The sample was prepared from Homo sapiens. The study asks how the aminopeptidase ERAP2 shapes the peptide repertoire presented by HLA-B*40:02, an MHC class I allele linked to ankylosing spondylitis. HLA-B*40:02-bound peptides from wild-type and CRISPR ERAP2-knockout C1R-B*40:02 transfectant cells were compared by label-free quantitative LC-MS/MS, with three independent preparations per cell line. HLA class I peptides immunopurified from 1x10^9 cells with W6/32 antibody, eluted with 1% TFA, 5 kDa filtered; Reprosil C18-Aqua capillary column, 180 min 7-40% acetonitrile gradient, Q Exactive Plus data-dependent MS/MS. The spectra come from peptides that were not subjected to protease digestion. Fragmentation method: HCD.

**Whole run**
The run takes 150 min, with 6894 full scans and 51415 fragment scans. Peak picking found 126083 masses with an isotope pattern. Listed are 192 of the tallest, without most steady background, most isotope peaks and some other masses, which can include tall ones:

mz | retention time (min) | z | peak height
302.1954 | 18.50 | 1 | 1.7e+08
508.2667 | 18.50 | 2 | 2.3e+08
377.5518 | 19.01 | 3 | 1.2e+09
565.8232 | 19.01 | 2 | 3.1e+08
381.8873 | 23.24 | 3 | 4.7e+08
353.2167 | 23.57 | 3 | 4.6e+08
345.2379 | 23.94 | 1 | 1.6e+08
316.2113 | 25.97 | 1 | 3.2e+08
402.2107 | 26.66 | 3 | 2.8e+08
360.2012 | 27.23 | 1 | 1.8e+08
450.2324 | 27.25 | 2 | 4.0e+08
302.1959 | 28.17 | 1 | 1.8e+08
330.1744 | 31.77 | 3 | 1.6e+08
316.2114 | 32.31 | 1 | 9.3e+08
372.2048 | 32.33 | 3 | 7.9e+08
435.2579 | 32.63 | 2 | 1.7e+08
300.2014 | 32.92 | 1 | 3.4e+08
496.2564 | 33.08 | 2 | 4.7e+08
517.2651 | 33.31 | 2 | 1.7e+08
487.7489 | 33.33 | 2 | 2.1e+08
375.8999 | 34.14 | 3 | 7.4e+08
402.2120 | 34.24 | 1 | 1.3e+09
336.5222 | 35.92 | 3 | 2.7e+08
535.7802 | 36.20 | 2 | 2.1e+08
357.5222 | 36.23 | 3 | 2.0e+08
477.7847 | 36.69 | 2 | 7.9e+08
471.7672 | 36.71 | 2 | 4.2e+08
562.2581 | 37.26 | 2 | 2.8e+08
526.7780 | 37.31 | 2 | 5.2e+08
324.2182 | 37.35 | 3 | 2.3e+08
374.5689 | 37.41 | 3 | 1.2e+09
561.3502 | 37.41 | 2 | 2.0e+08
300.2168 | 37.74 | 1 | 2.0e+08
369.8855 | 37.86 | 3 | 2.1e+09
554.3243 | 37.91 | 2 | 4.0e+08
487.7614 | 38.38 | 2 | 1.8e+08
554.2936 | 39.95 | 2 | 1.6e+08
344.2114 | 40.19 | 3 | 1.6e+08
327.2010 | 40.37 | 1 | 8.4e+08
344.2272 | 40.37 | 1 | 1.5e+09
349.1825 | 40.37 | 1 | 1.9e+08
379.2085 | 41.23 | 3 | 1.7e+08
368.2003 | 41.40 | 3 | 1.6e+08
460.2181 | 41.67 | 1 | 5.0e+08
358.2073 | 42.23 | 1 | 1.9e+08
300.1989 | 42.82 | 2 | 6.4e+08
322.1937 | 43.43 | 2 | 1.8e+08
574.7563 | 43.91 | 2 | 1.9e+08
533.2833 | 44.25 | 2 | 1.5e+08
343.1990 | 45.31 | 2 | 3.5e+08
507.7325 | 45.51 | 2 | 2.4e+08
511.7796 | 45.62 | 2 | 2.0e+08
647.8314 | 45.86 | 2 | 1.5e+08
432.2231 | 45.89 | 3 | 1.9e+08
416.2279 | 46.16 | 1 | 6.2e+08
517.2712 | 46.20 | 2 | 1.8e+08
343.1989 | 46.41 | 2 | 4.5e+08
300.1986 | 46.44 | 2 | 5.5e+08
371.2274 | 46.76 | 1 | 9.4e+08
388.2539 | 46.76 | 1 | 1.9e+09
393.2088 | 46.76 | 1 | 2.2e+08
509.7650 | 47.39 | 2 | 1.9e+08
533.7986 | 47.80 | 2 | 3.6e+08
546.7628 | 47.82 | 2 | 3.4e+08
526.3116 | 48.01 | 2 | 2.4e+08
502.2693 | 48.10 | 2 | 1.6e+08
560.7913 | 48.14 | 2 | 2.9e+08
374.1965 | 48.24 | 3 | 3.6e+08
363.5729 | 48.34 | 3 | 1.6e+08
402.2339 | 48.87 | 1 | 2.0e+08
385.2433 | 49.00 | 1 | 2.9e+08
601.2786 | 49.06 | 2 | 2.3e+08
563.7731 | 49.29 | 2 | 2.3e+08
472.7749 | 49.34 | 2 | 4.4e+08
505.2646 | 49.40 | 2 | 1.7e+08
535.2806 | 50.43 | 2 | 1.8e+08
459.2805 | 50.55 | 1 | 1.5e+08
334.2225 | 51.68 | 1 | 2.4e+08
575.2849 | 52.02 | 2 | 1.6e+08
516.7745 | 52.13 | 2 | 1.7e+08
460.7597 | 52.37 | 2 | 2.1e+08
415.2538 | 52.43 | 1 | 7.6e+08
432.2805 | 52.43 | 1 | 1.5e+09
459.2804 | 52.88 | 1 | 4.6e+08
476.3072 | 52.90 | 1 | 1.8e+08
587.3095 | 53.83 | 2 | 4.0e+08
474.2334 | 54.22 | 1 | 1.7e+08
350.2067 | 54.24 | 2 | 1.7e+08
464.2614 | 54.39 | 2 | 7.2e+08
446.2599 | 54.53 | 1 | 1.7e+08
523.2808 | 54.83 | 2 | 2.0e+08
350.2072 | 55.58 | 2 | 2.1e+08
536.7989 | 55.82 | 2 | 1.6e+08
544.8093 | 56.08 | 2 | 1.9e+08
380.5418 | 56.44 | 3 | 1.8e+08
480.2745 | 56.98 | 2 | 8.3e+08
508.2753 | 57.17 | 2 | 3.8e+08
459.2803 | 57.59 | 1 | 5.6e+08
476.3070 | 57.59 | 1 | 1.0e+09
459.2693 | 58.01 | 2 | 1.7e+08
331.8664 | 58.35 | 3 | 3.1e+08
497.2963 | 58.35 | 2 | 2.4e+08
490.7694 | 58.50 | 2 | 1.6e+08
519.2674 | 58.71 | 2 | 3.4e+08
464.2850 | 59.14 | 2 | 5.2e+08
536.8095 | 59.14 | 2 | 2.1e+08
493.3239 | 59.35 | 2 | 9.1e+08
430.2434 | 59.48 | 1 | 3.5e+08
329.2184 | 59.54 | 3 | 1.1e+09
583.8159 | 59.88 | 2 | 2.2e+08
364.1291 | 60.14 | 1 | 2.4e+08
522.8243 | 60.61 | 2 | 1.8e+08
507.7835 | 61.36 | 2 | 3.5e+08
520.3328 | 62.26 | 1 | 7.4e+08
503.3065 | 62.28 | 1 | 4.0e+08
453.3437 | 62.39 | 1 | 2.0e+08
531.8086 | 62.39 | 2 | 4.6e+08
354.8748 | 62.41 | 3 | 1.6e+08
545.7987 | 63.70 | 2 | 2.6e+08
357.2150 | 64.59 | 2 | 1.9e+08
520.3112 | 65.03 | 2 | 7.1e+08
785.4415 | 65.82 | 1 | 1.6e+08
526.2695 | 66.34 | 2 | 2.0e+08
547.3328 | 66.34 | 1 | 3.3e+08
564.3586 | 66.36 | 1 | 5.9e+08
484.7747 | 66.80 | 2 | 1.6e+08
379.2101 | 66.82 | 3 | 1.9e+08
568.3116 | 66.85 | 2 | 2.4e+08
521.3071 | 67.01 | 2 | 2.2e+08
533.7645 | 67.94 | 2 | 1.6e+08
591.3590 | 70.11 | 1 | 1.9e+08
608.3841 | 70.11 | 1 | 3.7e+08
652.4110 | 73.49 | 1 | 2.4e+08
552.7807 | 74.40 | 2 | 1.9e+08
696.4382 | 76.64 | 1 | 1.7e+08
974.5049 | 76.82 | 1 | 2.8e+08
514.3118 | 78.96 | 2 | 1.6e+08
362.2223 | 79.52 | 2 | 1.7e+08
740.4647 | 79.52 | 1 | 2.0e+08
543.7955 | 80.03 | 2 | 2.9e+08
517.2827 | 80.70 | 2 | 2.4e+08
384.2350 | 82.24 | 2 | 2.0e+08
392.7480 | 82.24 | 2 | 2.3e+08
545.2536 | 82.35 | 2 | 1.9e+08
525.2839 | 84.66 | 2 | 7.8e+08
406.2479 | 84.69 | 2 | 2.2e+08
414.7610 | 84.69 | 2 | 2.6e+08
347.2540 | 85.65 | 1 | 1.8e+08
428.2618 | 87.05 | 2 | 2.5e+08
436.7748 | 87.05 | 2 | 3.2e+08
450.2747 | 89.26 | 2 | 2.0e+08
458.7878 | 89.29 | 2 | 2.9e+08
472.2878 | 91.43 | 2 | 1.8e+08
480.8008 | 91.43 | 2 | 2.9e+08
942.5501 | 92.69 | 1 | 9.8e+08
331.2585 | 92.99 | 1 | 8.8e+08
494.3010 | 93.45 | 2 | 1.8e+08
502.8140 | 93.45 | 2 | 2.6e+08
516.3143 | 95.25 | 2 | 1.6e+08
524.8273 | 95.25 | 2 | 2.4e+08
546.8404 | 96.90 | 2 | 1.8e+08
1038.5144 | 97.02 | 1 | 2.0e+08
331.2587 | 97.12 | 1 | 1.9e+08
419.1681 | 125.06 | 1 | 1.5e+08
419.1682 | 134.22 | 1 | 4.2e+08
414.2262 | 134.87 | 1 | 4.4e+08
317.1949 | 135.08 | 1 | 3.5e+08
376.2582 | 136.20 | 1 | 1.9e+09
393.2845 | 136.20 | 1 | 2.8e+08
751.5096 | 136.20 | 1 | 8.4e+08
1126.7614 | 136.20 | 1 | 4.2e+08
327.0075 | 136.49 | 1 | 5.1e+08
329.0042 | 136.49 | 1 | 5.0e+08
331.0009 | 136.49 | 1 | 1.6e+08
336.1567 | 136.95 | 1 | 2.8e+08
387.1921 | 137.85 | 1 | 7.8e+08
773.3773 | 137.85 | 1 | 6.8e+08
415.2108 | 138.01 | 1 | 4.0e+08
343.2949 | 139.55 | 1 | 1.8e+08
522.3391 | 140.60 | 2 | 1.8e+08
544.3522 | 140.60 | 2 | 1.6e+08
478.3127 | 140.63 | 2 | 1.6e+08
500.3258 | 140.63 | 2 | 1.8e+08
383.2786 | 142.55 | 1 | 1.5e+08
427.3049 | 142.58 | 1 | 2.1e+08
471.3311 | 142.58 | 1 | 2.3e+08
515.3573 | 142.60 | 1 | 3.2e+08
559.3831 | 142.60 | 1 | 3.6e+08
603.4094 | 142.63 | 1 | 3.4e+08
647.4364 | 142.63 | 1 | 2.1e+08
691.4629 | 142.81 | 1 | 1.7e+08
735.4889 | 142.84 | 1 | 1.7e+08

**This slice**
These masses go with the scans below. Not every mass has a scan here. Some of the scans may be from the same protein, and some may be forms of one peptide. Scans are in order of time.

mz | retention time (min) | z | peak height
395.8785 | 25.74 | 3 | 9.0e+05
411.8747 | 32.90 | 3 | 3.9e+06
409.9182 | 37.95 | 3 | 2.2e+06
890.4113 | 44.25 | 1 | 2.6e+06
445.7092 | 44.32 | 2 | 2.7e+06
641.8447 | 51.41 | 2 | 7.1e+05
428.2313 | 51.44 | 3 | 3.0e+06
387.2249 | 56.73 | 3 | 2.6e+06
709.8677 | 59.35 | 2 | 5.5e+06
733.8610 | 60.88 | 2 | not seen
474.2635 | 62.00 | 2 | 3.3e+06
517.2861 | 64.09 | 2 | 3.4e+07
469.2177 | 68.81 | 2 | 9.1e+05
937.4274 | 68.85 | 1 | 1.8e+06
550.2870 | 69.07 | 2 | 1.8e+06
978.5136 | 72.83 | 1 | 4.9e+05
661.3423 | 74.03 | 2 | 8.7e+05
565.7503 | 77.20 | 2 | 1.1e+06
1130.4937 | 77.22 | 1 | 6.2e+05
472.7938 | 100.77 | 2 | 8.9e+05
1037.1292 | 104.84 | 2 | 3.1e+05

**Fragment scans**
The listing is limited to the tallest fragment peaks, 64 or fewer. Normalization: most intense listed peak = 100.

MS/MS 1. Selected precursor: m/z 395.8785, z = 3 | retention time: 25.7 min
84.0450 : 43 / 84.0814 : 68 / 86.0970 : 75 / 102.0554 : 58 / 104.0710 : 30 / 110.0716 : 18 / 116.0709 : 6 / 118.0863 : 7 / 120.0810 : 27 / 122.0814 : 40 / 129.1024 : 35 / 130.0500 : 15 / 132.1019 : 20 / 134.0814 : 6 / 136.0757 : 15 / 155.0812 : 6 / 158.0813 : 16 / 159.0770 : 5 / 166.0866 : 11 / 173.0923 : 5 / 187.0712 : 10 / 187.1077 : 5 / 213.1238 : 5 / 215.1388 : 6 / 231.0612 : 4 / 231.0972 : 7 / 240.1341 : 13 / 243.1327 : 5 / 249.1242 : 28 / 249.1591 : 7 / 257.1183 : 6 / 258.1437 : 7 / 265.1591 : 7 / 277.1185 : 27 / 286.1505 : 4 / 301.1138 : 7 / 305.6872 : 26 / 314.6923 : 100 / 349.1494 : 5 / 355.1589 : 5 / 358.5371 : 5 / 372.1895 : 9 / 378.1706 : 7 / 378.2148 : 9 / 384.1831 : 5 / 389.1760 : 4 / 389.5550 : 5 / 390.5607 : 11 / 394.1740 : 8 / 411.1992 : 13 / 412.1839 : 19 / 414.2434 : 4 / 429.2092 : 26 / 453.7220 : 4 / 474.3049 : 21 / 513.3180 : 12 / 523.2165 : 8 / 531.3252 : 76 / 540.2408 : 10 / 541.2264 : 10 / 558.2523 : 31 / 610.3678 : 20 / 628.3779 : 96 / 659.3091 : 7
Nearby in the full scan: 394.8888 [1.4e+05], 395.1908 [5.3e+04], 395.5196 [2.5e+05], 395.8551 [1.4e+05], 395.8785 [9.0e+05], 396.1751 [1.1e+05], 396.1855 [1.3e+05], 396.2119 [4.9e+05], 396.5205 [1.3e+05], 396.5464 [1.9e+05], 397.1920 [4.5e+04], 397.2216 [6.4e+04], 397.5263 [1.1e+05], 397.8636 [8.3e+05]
Proposed peptide: KENGEPGTRVV (almost certain)
Source protein: Securin (PTTG1, O95997)
Fragment matches: y6++ at 314.6923, y6 at 628.3779, y5 at 531.3252, imm(K-NH3) at 84.0814, imm(E) at 102.0554, imm(E-H2O) at 84.0450, b5 at 558.2523, b4 at 429.2092, y6-H2O++ at 305.6872, y4 at 474.3049, y6-H2O at 610.3678, b4-NH3 at 412.1839, b2-H2O at 240.1341, b4-H2O at 411.1992, y5-H2O at 513.3180, int(GE) at 187.0712, b5-H2O at 540.2408, b5-NH3 at 541.2264, b3 at 372.1895, y1 at 118.0863, int(ENG) at 301.1138, b2 at 258.1437, int(PG) at 155.0812, int(GT) at 159.0770, b3-NH3 at 355.1589, int(GTRV) at 414.2434

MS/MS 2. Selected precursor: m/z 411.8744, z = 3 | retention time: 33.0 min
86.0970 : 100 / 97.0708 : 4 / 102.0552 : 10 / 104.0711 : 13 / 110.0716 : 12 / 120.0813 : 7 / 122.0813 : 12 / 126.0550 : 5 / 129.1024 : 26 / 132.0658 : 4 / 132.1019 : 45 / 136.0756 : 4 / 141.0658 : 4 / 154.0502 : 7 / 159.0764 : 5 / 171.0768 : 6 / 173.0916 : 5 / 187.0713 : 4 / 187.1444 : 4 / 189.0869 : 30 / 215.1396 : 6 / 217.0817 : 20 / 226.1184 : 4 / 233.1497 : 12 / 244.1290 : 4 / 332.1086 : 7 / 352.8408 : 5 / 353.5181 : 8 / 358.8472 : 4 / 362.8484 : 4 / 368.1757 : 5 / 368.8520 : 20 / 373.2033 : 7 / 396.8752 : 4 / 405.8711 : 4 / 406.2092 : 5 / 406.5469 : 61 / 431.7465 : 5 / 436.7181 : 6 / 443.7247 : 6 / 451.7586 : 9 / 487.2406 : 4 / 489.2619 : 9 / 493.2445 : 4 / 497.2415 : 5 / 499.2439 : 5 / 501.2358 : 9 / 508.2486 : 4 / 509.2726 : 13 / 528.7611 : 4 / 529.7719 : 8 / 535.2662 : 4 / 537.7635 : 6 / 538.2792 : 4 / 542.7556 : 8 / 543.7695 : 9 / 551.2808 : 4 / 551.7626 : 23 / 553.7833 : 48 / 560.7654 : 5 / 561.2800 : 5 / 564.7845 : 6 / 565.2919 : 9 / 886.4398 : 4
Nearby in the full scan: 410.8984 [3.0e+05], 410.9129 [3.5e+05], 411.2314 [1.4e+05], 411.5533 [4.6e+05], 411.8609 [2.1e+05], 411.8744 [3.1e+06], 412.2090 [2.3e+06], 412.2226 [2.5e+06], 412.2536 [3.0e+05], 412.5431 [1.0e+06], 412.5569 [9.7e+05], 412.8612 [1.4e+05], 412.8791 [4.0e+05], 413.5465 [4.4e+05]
Proposed peptide: SEDKKFHETL (almost certain)
Source protein: HAUS augmin-like complex subunit 4 (HAUS4, Q9H6D7)
Fragment matches: imm(L/I) at 86.0970, y1 at 132.1019, a2 at 189.0869, b9++ at 551.7626, b2 at 217.0817, y8++ at 509.2726, y2 at 233.1497, imm(H) at 110.0716, imm(E) at 102.0552, y7++ at 451.7586, b8++ at 501.2358, b9-H2O++ at 542.7556, b3 at 332.1086, imm(F) at 120.0813, y2-H2O at 215.1396, y9-H2O++ at 564.7845, b7++ at 436.7181, parent-H2O+++ isotope at 406.2092, parent-H2O+++ at 405.8711, int(DK) at 244.1290

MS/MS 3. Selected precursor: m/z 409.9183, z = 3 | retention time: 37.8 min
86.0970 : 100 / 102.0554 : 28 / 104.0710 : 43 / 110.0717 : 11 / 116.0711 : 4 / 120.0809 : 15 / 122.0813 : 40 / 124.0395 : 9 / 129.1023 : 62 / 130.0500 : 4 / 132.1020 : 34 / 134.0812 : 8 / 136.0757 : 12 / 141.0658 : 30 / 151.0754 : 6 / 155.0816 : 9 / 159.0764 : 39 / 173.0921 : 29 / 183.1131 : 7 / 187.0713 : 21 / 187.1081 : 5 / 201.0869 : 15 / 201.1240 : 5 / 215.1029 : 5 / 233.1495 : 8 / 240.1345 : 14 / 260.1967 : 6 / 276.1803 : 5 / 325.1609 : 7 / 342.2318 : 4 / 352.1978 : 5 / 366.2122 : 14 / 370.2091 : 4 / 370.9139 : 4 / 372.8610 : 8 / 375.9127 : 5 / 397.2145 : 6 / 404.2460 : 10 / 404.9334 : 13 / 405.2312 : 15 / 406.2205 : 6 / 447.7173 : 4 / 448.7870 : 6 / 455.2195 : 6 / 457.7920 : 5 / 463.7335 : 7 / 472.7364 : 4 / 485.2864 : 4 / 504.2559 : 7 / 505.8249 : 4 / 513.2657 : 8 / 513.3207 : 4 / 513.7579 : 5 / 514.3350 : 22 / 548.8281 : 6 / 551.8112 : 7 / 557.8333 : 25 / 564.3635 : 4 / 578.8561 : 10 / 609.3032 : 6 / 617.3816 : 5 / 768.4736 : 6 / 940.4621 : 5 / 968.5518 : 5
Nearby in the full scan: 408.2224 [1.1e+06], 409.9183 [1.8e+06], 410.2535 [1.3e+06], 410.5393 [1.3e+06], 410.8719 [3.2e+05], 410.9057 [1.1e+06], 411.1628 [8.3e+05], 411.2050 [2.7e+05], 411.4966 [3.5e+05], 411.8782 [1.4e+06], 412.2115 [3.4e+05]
Proposed peptide: AEKRILQEKL (almost certain)
Source protein: Coiled-coil domain-containing protein 6 (CCDC6, Q16204)
Fragment matches: imm(L/I) at 86.0970, y1 at 132.1020, a2 at 173.0921, imm(E) at 102.0554, y8++ at 514.3350, b2 at 201.0869, y9++ at 578.8561, parent-NH3+++ at 404.2460, b9++ at 548.8281, y2 at 260.1967, b8 at 968.5518, b4 at 485.2864, y8-NH3++ at 505.8249

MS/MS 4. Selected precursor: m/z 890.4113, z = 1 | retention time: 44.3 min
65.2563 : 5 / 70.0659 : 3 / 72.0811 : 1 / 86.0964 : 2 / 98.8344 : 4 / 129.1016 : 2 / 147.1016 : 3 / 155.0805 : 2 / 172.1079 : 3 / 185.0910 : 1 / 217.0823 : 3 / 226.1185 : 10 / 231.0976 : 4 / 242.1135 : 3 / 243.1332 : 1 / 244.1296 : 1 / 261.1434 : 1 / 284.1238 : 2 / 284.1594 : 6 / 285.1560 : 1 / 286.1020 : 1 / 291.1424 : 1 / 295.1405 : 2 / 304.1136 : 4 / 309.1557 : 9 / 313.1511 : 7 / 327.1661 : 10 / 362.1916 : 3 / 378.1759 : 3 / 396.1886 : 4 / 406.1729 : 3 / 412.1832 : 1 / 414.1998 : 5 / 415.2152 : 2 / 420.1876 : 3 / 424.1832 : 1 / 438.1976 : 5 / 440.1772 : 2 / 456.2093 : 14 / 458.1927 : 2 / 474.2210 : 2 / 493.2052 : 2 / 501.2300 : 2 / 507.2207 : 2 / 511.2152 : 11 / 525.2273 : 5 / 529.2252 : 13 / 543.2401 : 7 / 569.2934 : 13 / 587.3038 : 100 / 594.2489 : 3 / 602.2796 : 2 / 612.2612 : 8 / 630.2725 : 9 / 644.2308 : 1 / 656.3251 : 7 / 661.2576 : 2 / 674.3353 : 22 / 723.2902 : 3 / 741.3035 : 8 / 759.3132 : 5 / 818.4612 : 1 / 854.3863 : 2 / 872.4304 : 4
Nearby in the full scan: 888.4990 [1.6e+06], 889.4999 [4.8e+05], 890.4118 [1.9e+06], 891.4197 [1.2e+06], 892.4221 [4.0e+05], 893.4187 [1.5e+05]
Proposed peptide: SESPGATEL (almost certain)
Source protein: Mis18-binding protein 1 (MIS18BP1, Q6P0N0)
Fragment matches: y6 at 587.3038, y7 at 674.3353, int(PGATE) at 456.2093, b6 at 529.2252, y6-H2O at 569.2934, b6-H2O at 511.2152, int(PGAT) at 327.1661, int(PGA) at 226.1185, b7 at 630.2725, b7-H2O at 612.2612, b8-H2O at 741.3035, int(SPGA) at 313.1511, y7-H2O at 656.3251, b8 at 759.3132, b3 at 304.1136, int(TE) at 231.0976, y3 at 362.1916, imm(P) at 70.0659, int(SPG) at 242.1135, b2 at 217.0823, b5-H2O at 440.1772, b5 at 458.1927, int(PG) at 155.0805, a6 at 501.2300, y4-H2O at 415.2152, imm(L/I) at 86.0964, a7 at 602.2796, y2-H2O at 243.1332, y2 at 261.1434, int(SP) at 185.0910

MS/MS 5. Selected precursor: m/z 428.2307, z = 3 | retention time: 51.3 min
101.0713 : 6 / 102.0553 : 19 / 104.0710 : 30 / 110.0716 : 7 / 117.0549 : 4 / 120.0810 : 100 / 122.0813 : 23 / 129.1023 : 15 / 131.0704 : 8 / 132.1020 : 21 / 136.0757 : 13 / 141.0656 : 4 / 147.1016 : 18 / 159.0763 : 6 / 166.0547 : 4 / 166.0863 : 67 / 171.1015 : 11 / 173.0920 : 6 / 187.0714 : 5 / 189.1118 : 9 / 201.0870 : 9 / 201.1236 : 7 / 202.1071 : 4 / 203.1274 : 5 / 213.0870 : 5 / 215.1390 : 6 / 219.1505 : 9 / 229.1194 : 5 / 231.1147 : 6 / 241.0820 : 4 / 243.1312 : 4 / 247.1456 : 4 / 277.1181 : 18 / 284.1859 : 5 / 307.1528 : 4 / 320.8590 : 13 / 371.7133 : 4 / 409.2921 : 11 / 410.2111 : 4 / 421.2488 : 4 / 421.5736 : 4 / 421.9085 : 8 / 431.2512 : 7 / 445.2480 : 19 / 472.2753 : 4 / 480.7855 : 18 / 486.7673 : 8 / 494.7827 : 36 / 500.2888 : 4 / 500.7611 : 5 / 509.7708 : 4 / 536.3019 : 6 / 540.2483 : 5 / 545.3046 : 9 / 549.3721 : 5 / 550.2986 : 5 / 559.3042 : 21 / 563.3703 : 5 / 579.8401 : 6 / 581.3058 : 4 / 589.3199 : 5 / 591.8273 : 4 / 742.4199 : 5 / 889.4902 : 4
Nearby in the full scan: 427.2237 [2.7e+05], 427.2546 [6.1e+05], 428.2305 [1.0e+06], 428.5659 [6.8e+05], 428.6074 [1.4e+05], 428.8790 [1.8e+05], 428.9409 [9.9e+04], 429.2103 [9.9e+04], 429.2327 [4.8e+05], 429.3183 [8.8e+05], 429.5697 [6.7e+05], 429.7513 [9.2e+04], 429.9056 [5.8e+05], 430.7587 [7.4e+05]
Proposed peptide: REKKEAFVEF (highly likely)
Source protein: RIMS-binding protein 2 (RIMBP2, O15034)
Fragment matches: imm(F) at 120.0810, y1 at 166.0863, b8++ at 494.7827, b9++ at 559.3042, b7++ at 445.2480, imm(E) at 102.0553, y2-H2O at 277.1181, b6 at 742.4199, b9-H2O++ at 550.2986, b7 at 889.4902, b6++ at 371.7133

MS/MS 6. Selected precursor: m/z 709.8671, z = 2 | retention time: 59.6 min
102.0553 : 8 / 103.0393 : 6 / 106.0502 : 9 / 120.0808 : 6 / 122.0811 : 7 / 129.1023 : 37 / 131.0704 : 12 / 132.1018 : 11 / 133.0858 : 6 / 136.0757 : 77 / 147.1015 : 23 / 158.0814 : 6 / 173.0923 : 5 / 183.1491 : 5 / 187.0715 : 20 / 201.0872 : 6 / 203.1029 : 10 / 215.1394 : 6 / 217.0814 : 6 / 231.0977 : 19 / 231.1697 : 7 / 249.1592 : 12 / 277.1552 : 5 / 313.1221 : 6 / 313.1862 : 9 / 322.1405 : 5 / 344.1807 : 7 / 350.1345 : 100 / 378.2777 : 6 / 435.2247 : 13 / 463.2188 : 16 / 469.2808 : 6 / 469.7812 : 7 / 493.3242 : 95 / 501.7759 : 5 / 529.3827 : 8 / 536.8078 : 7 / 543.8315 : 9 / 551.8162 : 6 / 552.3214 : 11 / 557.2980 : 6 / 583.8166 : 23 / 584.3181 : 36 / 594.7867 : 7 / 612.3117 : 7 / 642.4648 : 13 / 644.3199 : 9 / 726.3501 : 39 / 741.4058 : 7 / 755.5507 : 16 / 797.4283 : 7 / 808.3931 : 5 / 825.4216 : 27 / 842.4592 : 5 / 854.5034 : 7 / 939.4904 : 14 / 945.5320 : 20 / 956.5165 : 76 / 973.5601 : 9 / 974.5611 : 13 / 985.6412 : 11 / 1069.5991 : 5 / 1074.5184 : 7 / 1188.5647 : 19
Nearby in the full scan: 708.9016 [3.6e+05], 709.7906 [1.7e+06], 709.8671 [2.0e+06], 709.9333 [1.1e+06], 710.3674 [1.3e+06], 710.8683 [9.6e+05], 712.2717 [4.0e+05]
Proposed peptide: GEYLPSKGAGNNVL (highly likely)
Source protein: Zinc finger MYM-type protein 2 (ZMYM2, Q9UBW7)
Fragment matches: b3 at 350.1345, imm(Y) at 136.0757, y10 at 956.5165, b2 at 187.0715, b12 at 1188.5647, b4 at 463.2188, y10-NH3 at 939.4904, a4 at 435.2247, y1 at 132.1018, b13++ at 644.3199, int(PSK) at 313.1862, imm(E) at 102.0553, y2 at 231.1697, b11 at 1074.5184, b12++ at 594.7867, a3 at 322.1405, y11 at 1069.5991

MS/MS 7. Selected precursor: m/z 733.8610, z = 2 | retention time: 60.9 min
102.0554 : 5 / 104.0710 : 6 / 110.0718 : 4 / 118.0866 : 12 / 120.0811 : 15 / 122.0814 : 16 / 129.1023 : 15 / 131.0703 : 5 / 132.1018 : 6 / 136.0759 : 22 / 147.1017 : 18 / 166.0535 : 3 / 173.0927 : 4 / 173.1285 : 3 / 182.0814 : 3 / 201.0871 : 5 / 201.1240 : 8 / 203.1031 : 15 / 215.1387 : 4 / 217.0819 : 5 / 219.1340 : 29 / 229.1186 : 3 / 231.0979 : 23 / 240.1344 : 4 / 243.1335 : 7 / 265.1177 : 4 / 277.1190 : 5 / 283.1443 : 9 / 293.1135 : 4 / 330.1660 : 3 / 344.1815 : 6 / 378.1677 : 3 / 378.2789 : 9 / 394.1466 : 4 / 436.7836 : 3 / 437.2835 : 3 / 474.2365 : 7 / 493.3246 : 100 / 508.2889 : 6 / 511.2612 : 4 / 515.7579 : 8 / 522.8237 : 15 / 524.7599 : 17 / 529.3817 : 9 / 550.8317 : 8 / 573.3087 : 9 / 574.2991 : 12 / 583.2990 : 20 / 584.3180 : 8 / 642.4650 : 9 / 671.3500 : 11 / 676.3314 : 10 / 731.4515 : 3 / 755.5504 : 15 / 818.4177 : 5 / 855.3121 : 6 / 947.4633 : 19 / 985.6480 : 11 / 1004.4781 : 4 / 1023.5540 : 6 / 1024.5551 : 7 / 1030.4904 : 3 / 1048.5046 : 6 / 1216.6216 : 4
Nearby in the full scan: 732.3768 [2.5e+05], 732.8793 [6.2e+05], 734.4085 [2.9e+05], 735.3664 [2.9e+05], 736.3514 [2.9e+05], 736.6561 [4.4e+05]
Proposed peptide: unknown

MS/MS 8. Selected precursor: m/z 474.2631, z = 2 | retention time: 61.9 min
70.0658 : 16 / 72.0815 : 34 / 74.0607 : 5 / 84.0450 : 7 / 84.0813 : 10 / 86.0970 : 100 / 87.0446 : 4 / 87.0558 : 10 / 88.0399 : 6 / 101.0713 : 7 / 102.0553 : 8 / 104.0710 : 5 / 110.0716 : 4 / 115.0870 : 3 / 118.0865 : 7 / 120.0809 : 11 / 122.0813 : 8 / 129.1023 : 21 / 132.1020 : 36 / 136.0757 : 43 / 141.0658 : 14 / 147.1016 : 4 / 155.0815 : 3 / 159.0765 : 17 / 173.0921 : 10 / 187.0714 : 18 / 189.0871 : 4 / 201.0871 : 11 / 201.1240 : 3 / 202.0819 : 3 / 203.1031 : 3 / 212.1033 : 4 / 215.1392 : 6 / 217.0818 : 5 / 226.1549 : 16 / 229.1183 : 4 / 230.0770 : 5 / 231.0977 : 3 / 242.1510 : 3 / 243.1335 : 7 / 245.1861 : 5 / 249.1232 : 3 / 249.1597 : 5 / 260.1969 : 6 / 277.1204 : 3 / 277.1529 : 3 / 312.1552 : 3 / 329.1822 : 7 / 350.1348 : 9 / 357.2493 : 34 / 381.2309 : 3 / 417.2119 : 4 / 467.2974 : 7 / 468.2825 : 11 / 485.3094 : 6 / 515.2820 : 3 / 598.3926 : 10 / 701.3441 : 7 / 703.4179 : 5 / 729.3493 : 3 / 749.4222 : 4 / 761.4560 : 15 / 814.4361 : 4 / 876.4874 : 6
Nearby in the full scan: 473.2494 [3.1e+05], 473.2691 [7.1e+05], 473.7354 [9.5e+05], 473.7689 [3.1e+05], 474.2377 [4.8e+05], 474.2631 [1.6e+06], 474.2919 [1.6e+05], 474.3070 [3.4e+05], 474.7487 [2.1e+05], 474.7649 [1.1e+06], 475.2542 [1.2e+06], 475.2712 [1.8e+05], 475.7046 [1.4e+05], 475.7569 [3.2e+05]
Proposed peptide: ADYLQPKL (almost certain)
Source protein: Serine/threonine-protein kinase ATR (ATR, Q13535)
Fragment matches: imm(L/I) at 86.0970, imm(Y) at 136.0757, y1 at 132.1020, y3 at 357.2493, b2 at 187.0714, a2 at 159.0765, int(PK) at 226.1549, imm(P) at 70.0658, y6 at 761.4560, y4-NH3 at 468.2825, imm(K-NH3) at 84.0813, y5 at 598.3926, b3 at 350.1348, y4-H2O at 467.2974, imm(Q-NH3) at 84.0450, imm(Q) at 101.0713, y7 at 876.4874, y4 at 485.3094, y2 at 260.1969, imm(D) at 88.0399, int(YL-CO) at 249.1597, int(YL) at 277.1529, int(LQ) at 242.1510, y6++ at 381.2309

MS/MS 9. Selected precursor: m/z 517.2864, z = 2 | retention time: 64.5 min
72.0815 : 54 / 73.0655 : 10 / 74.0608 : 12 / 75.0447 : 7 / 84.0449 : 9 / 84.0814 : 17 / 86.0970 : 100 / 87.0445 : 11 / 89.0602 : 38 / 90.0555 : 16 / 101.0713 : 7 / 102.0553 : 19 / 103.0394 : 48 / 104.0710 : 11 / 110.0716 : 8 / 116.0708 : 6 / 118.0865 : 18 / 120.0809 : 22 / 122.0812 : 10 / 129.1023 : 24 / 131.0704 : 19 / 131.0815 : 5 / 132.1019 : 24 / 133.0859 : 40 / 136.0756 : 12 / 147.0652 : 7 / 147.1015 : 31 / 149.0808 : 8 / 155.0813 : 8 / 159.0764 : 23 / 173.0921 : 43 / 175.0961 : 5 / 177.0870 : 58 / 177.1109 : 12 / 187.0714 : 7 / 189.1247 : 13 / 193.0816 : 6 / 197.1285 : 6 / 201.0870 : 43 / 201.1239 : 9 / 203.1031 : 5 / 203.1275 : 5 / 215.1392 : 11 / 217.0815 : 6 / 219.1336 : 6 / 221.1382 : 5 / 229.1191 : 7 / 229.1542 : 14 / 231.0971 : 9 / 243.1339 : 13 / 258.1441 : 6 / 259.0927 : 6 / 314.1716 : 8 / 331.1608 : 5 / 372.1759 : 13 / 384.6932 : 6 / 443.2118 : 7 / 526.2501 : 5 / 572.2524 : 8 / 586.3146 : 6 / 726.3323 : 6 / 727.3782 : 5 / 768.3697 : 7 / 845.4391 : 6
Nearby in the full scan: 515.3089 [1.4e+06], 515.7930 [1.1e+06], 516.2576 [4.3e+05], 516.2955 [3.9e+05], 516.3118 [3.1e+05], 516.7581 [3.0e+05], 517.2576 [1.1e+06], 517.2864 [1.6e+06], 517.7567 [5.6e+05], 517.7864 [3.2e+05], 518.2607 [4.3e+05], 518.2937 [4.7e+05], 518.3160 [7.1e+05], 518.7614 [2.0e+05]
Proposed peptide: LEEAPPPALP (less likely)
Fragment matches: imm(L/I) at 86.0970, imm(E) at 102.0553, y2 at 229.1542, b2 at 243.1339, b3 at 372.1759, a2 at 215.1392, imm(E-H2O) at 84.0449, b4 at 443.2118, y1 at 116.0708

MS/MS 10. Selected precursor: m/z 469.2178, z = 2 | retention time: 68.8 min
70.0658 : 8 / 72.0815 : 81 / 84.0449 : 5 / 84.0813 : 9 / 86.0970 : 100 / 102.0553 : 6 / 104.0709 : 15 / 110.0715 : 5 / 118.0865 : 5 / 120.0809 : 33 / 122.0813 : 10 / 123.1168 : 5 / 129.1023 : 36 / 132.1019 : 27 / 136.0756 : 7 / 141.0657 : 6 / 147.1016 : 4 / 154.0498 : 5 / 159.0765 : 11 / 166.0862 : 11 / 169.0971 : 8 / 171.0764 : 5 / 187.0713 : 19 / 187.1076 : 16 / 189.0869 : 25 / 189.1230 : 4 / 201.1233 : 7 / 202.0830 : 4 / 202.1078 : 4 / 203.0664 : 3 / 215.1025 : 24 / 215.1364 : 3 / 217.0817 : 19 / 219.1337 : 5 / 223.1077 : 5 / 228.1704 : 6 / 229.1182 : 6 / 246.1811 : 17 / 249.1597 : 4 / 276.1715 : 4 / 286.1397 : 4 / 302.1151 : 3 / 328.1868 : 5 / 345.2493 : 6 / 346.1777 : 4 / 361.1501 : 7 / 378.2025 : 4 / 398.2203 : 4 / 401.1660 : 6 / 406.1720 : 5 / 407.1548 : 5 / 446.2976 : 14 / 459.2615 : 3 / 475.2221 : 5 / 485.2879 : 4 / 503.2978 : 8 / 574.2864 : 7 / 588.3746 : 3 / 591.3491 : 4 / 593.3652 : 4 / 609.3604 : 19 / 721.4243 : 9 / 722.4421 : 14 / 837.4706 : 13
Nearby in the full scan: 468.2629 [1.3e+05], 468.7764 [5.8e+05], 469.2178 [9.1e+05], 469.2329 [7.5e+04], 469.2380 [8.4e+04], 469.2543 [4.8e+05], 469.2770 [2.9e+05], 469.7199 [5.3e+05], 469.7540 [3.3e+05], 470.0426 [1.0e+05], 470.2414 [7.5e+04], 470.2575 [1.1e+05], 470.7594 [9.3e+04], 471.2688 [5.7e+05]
Proposed peptide: GEVDISNGF (almost certain)
Source protein: Ubiquitin carboxyl-terminal hydrolase 16 (USP16, Q9Y5T5)
Fragment matches: imm(L/I) at 86.0970, imm(V) at 72.0815, imm(F) at 120.0809, b2 at 187.0713, a2 at 159.0765, y1 at 166.0862, imm(E) at 102.0553, b4 at 401.1660, y4-H2O at 406.1720, y2 at 223.1077, y4-NH3 at 407.1548, imm(E-H2O) at 84.0449, b3 at 286.1397
Probably mixed in: VDIYTVKV (2+, m/z 468.77): y1 at 118.0865, b2 at 215.1025, y2 at 246.1811, b3 at 328.1868, y3 at 345.2493, y4 at 446.2976, y5 at 609.3604, y6 at 722.4421, y7 at 837.4706

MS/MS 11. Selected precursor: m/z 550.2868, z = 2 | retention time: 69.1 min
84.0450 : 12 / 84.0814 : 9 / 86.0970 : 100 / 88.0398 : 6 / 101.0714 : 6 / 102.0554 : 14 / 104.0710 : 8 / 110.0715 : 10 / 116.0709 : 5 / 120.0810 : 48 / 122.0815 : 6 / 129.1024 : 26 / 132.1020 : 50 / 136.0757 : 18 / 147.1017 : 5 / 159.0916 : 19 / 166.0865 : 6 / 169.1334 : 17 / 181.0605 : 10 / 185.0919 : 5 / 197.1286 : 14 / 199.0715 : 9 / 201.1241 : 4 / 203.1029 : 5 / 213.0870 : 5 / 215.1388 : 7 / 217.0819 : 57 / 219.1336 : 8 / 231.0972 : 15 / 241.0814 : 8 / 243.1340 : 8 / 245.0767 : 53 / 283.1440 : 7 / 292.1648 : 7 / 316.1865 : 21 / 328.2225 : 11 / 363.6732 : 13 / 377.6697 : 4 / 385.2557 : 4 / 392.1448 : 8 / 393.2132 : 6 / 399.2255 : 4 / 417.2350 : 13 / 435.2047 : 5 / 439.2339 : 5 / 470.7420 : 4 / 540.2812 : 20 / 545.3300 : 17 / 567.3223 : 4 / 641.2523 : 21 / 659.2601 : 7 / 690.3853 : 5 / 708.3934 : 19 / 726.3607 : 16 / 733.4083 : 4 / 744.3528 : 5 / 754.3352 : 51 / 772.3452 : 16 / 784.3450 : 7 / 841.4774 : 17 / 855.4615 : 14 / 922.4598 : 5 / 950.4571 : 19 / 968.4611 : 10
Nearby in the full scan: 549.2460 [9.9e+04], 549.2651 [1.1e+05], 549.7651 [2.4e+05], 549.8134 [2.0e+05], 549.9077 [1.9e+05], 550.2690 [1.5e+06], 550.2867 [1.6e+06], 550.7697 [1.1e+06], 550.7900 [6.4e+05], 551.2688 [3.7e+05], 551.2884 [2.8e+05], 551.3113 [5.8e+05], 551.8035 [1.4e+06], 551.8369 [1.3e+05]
Proposed peptide: EEDERIPVL (almost certain)
Source protein: Cyclin-I (CCNI, Q14094)
Fragment matches: imm(L/I) at 86.0970, b6-H2O at 754.3352, y1 at 132.1020, b5-H2O at 641.2523, b8-H2O at 950.4571, y7 at 841.4774, b6 at 772.3452, a2 at 231.0972, a1 at 102.0554, imm(E-H2O) at 84.0450, y3 at 328.2225, b8 at 968.4611, b2-H2O at 241.0814, b5 at 659.2601, imm(D) at 88.0398, b7++ at 435.2047, a6 at 744.3528, b6-H2O++ at 377.6697
Probably mixed in: DEFYKTPSL (2+, m/z 550.27): y2 at 219.1336, b2 at 245.0767, y3 at 316.1865, b3 at 392.1448, y4 at 417.2350, y5 at 545.3300, y6 at 708.3934, b6 at 784.3450, y7 at 855.4615

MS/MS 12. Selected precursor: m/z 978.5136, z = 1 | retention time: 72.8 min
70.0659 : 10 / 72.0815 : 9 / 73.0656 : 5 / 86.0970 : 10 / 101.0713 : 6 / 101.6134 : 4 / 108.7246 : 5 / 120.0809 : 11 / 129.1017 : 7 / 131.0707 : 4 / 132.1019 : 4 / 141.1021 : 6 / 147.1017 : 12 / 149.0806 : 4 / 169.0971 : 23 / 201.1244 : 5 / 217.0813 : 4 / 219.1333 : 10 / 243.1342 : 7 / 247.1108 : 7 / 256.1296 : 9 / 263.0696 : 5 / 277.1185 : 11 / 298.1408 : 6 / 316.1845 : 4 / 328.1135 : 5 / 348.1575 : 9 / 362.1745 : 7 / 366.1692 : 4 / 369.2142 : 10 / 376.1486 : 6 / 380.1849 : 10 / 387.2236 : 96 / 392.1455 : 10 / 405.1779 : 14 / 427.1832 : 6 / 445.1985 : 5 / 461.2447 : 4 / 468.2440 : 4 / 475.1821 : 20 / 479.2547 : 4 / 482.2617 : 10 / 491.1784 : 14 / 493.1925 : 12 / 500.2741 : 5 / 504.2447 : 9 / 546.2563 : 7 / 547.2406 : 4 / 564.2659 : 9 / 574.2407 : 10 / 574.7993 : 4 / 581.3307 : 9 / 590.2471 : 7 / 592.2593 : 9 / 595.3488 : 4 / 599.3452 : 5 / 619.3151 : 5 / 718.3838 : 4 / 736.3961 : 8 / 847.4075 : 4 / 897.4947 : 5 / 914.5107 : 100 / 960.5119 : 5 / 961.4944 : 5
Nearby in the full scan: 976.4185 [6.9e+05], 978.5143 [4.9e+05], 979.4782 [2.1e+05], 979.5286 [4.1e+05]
Proposed peptide: LEVGTVM(+15.99)TL (almost certain)
Source protein: 1-phosphatidylinositol 4,5-bisphosphate phosphodiesterase gamma-1 (PLCG1, P19174)
Fragment matches: b5-H2O at 482.2617, imm(L/I) at 86.0970, y3 at 380.1849, imm(V) at 72.0815, b6-H2O at 581.3307, y7 at 736.3961, b2 at 243.1342, y3-H2O at 362.1745, b5 at 500.2741, parent-H2O at 960.5119, parent-NH3 at 961.4944, y6-H2O at 619.3151, b6 at 599.3452, y7-H2O at 718.3838, y4-H2O at 461.2447, y1 at 132.1019, y3-CH4SO at 316.1845, y4 at 479.2547

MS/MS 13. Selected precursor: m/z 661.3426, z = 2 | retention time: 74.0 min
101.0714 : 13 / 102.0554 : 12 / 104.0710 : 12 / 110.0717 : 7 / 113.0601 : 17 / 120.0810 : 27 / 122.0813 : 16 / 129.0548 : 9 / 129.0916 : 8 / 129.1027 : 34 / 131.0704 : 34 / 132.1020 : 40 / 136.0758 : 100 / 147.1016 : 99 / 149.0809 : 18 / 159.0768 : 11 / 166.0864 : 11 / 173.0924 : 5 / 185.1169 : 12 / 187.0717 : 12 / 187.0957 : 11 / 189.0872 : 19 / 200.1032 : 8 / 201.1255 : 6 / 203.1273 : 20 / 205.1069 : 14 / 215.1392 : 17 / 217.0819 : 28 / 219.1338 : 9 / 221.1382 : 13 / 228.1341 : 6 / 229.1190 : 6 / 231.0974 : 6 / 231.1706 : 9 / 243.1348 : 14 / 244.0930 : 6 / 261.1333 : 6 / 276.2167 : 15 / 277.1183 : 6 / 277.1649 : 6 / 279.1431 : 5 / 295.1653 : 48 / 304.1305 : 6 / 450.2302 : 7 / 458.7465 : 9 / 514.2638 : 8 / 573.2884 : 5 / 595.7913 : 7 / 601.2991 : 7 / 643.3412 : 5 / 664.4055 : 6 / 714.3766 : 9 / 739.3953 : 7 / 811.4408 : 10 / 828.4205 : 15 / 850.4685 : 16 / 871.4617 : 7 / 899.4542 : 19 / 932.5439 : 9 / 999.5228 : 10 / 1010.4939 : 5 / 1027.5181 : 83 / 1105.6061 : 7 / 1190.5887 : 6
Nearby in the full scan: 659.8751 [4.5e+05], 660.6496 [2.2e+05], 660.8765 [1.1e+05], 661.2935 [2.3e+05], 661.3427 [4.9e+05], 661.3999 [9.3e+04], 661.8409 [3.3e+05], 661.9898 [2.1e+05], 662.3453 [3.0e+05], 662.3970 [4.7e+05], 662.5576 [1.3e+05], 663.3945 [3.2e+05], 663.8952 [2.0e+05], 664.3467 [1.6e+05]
Proposed peptide: SELDRINAQYL (almost certain)
Source protein: HAUS augmin-like complex subunit 4 (HAUS4, Q9H6D7)
Fragment matches: imm(Y) at 136.0758, b9 at 1027.5181, y2 at 295.1653, y1 at 132.1020, b2 at 217.0819, a2 at 189.0872, b8 at 899.4542, b7 at 828.4205, imm(Q) at 101.0714, imm(E) at 102.0554, a9 at 999.5228, b6 at 714.3766, b9++ at 514.2638, b5 at 601.2991, b8++ at 450.2302, b10++ at 595.7913, y9 at 1105.6061, a8 at 871.4617, b10 at 1190.5887, b9-NH3 at 1010.4939

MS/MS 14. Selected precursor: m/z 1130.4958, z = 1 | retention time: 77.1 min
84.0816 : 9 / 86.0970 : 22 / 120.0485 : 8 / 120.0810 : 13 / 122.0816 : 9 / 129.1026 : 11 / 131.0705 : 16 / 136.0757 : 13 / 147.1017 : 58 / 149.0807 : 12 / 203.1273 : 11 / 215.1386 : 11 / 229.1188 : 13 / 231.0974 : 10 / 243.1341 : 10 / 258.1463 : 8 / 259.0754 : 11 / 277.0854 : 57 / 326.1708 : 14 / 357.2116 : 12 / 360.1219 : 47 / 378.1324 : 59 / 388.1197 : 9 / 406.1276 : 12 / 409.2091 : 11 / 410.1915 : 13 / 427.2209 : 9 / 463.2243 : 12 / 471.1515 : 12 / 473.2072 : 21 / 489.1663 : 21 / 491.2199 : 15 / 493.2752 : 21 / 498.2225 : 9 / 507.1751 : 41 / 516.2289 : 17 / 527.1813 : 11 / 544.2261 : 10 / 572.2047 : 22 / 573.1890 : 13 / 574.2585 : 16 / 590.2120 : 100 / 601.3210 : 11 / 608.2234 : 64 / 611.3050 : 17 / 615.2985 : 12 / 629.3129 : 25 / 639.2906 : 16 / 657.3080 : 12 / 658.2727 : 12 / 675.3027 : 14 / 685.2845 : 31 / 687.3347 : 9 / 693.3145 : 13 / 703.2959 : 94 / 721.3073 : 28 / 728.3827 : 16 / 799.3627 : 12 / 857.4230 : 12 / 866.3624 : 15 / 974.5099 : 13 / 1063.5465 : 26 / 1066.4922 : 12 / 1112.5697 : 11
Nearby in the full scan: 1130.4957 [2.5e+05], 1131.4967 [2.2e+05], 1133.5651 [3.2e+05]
Proposed peptide: TEM(+15.99)ETIYDL (almost certain)
Source protein: RuvB-like 2 (RUVBL2, Q9Y230)
Fragment matches: b5-H2O at 590.2120, b6-H2O at 703.2959, b5 at 608.2234, b3 at 378.1324, b4 at 507.1751, b6 at 721.3073, imm(L/I) at 86.0970, b4-H2O at 489.1663, int(M(+15.99)ETI) at 491.2199, b7-H2O at 866.3624, a6 at 693.3145, imm(Y) at 136.0757, y3 at 410.1915, y2-H2O at 229.1188, b6-CH4SO at 657.3080, parent-CH4SO at 1066.4922, int(EM(+15.99)E) at 406.1276, b5-CH4SO at 544.2261, b2 at 231.0974, int(EM(+15.99)E-H2O) at 388.1197

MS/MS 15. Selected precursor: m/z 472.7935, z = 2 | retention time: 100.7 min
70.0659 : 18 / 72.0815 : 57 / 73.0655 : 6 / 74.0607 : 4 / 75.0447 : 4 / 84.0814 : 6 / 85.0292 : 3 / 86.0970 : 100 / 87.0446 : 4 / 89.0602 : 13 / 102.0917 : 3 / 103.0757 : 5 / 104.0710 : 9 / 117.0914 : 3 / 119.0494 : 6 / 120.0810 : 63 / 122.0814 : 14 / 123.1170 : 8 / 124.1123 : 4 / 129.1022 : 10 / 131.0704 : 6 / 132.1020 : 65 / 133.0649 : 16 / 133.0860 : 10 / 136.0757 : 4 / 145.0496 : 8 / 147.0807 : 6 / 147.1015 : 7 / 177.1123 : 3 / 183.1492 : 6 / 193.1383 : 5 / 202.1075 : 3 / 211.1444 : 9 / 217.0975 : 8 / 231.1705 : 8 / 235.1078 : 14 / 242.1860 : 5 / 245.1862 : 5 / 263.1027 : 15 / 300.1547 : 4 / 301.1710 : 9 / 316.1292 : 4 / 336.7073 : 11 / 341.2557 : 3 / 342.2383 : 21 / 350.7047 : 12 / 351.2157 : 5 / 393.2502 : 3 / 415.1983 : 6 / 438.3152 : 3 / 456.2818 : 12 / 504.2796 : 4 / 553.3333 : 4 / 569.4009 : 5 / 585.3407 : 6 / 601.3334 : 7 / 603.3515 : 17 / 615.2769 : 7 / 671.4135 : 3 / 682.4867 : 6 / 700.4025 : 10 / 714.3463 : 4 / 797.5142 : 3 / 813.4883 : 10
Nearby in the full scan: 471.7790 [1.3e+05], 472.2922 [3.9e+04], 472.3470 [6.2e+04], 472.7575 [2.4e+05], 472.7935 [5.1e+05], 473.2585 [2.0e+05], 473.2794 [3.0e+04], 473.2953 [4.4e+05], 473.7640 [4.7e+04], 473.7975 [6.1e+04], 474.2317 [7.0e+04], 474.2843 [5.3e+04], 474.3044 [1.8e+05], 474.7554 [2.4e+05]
Proposed peptide: FDIKVPLL (almost certain)
Source protein: N-acetylglucosamine-6-sulfatase (GNS, P15586)
Fragment matches: imm(L/I) at 86.0970, y1 at 132.1020, imm(F) at 120.0810, imm(V) at 72.0815, y3 at 342.2383, imm(P) at 70.0659, b5 at 603.3515, b2 at 263.1027, a2 at 235.1078, b6++ at 350.7047, int(DIKV) at 456.2818, b7 at 813.4883, b6 at 700.4025, int(PL) at 211.1444, int(PL-CO) at 183.1492, b5-H2O at 585.3407, y6 at 682.4867, imm(K-NH3) at 84.0814, int(IK) at 242.1860, y5 at 569.4009, y2 at 245.1862, b4 at 504.2796, int(IKV) at 341.2557, y7 at 797.5142

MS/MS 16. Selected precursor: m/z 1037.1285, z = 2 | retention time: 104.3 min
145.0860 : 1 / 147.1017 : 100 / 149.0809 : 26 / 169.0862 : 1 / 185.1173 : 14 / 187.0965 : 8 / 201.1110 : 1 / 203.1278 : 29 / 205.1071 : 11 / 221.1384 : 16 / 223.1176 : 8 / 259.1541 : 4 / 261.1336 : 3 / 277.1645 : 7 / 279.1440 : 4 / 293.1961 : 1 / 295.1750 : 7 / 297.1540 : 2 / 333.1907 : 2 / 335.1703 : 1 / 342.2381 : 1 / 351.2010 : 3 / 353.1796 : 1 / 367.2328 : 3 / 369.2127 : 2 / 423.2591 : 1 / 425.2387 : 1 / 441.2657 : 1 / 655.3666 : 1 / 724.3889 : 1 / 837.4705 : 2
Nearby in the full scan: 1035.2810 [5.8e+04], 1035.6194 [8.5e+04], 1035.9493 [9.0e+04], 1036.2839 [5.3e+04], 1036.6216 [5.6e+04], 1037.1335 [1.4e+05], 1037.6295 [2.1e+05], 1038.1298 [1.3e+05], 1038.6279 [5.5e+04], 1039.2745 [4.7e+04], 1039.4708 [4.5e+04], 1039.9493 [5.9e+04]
Proposed peptide: none found

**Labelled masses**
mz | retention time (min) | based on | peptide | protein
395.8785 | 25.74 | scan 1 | KENGEPGTRVV | PTTG1
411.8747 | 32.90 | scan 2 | SEDKKFHETL | HAUS4
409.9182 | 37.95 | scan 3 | AEKRILQEKL | CCDC6
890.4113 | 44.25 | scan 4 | SESPGATEL | MIS18BP1
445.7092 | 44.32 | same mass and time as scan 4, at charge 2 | SESPGATEL | MIS18BP1
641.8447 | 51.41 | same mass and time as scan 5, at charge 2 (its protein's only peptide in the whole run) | REKKEAFVEF | RIMBP2 (rests on one peptide)
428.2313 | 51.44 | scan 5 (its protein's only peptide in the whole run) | REKKEAFVEF | RIMBP2 (rests on one peptide)
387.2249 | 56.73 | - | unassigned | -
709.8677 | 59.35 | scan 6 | GEYLPSKGAGNNVL | ZMYM2
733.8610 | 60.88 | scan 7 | unassigned | -
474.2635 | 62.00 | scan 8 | ADYLQPKL | ATR
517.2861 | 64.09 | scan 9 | LEEAPPPALP (only a guess) | -
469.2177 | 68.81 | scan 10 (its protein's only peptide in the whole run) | GEVDISNGF | USP16 (rests on one peptide)
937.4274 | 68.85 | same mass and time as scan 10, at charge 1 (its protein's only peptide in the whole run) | GEVDISNGF | USP16 (rests on one peptide)
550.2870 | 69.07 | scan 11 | EEDERIPVL | CCNI
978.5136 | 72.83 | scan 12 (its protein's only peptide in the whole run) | LEVGTVM(+15.99)TL | PLCG1 (rests on one peptide)
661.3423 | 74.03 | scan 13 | SELDRINAQYL | HAUS4
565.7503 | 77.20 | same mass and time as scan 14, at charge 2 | TEM(+15.99)ETIYDL | RUVBL2
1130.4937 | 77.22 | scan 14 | TEM(+15.99)ETIYDL | RUVBL2
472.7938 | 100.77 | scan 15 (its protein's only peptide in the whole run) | FDIKVPLL | GNS (rests on one peptide)
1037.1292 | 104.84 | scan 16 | unassigned | -

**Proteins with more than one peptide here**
- Scans 2 and 13: 2 peptides of HAUS augmin-like complex subunit 4 (HAUS4, Q9H6D7). These scans cover residues 106-115 and 258-268 of its 363 residues.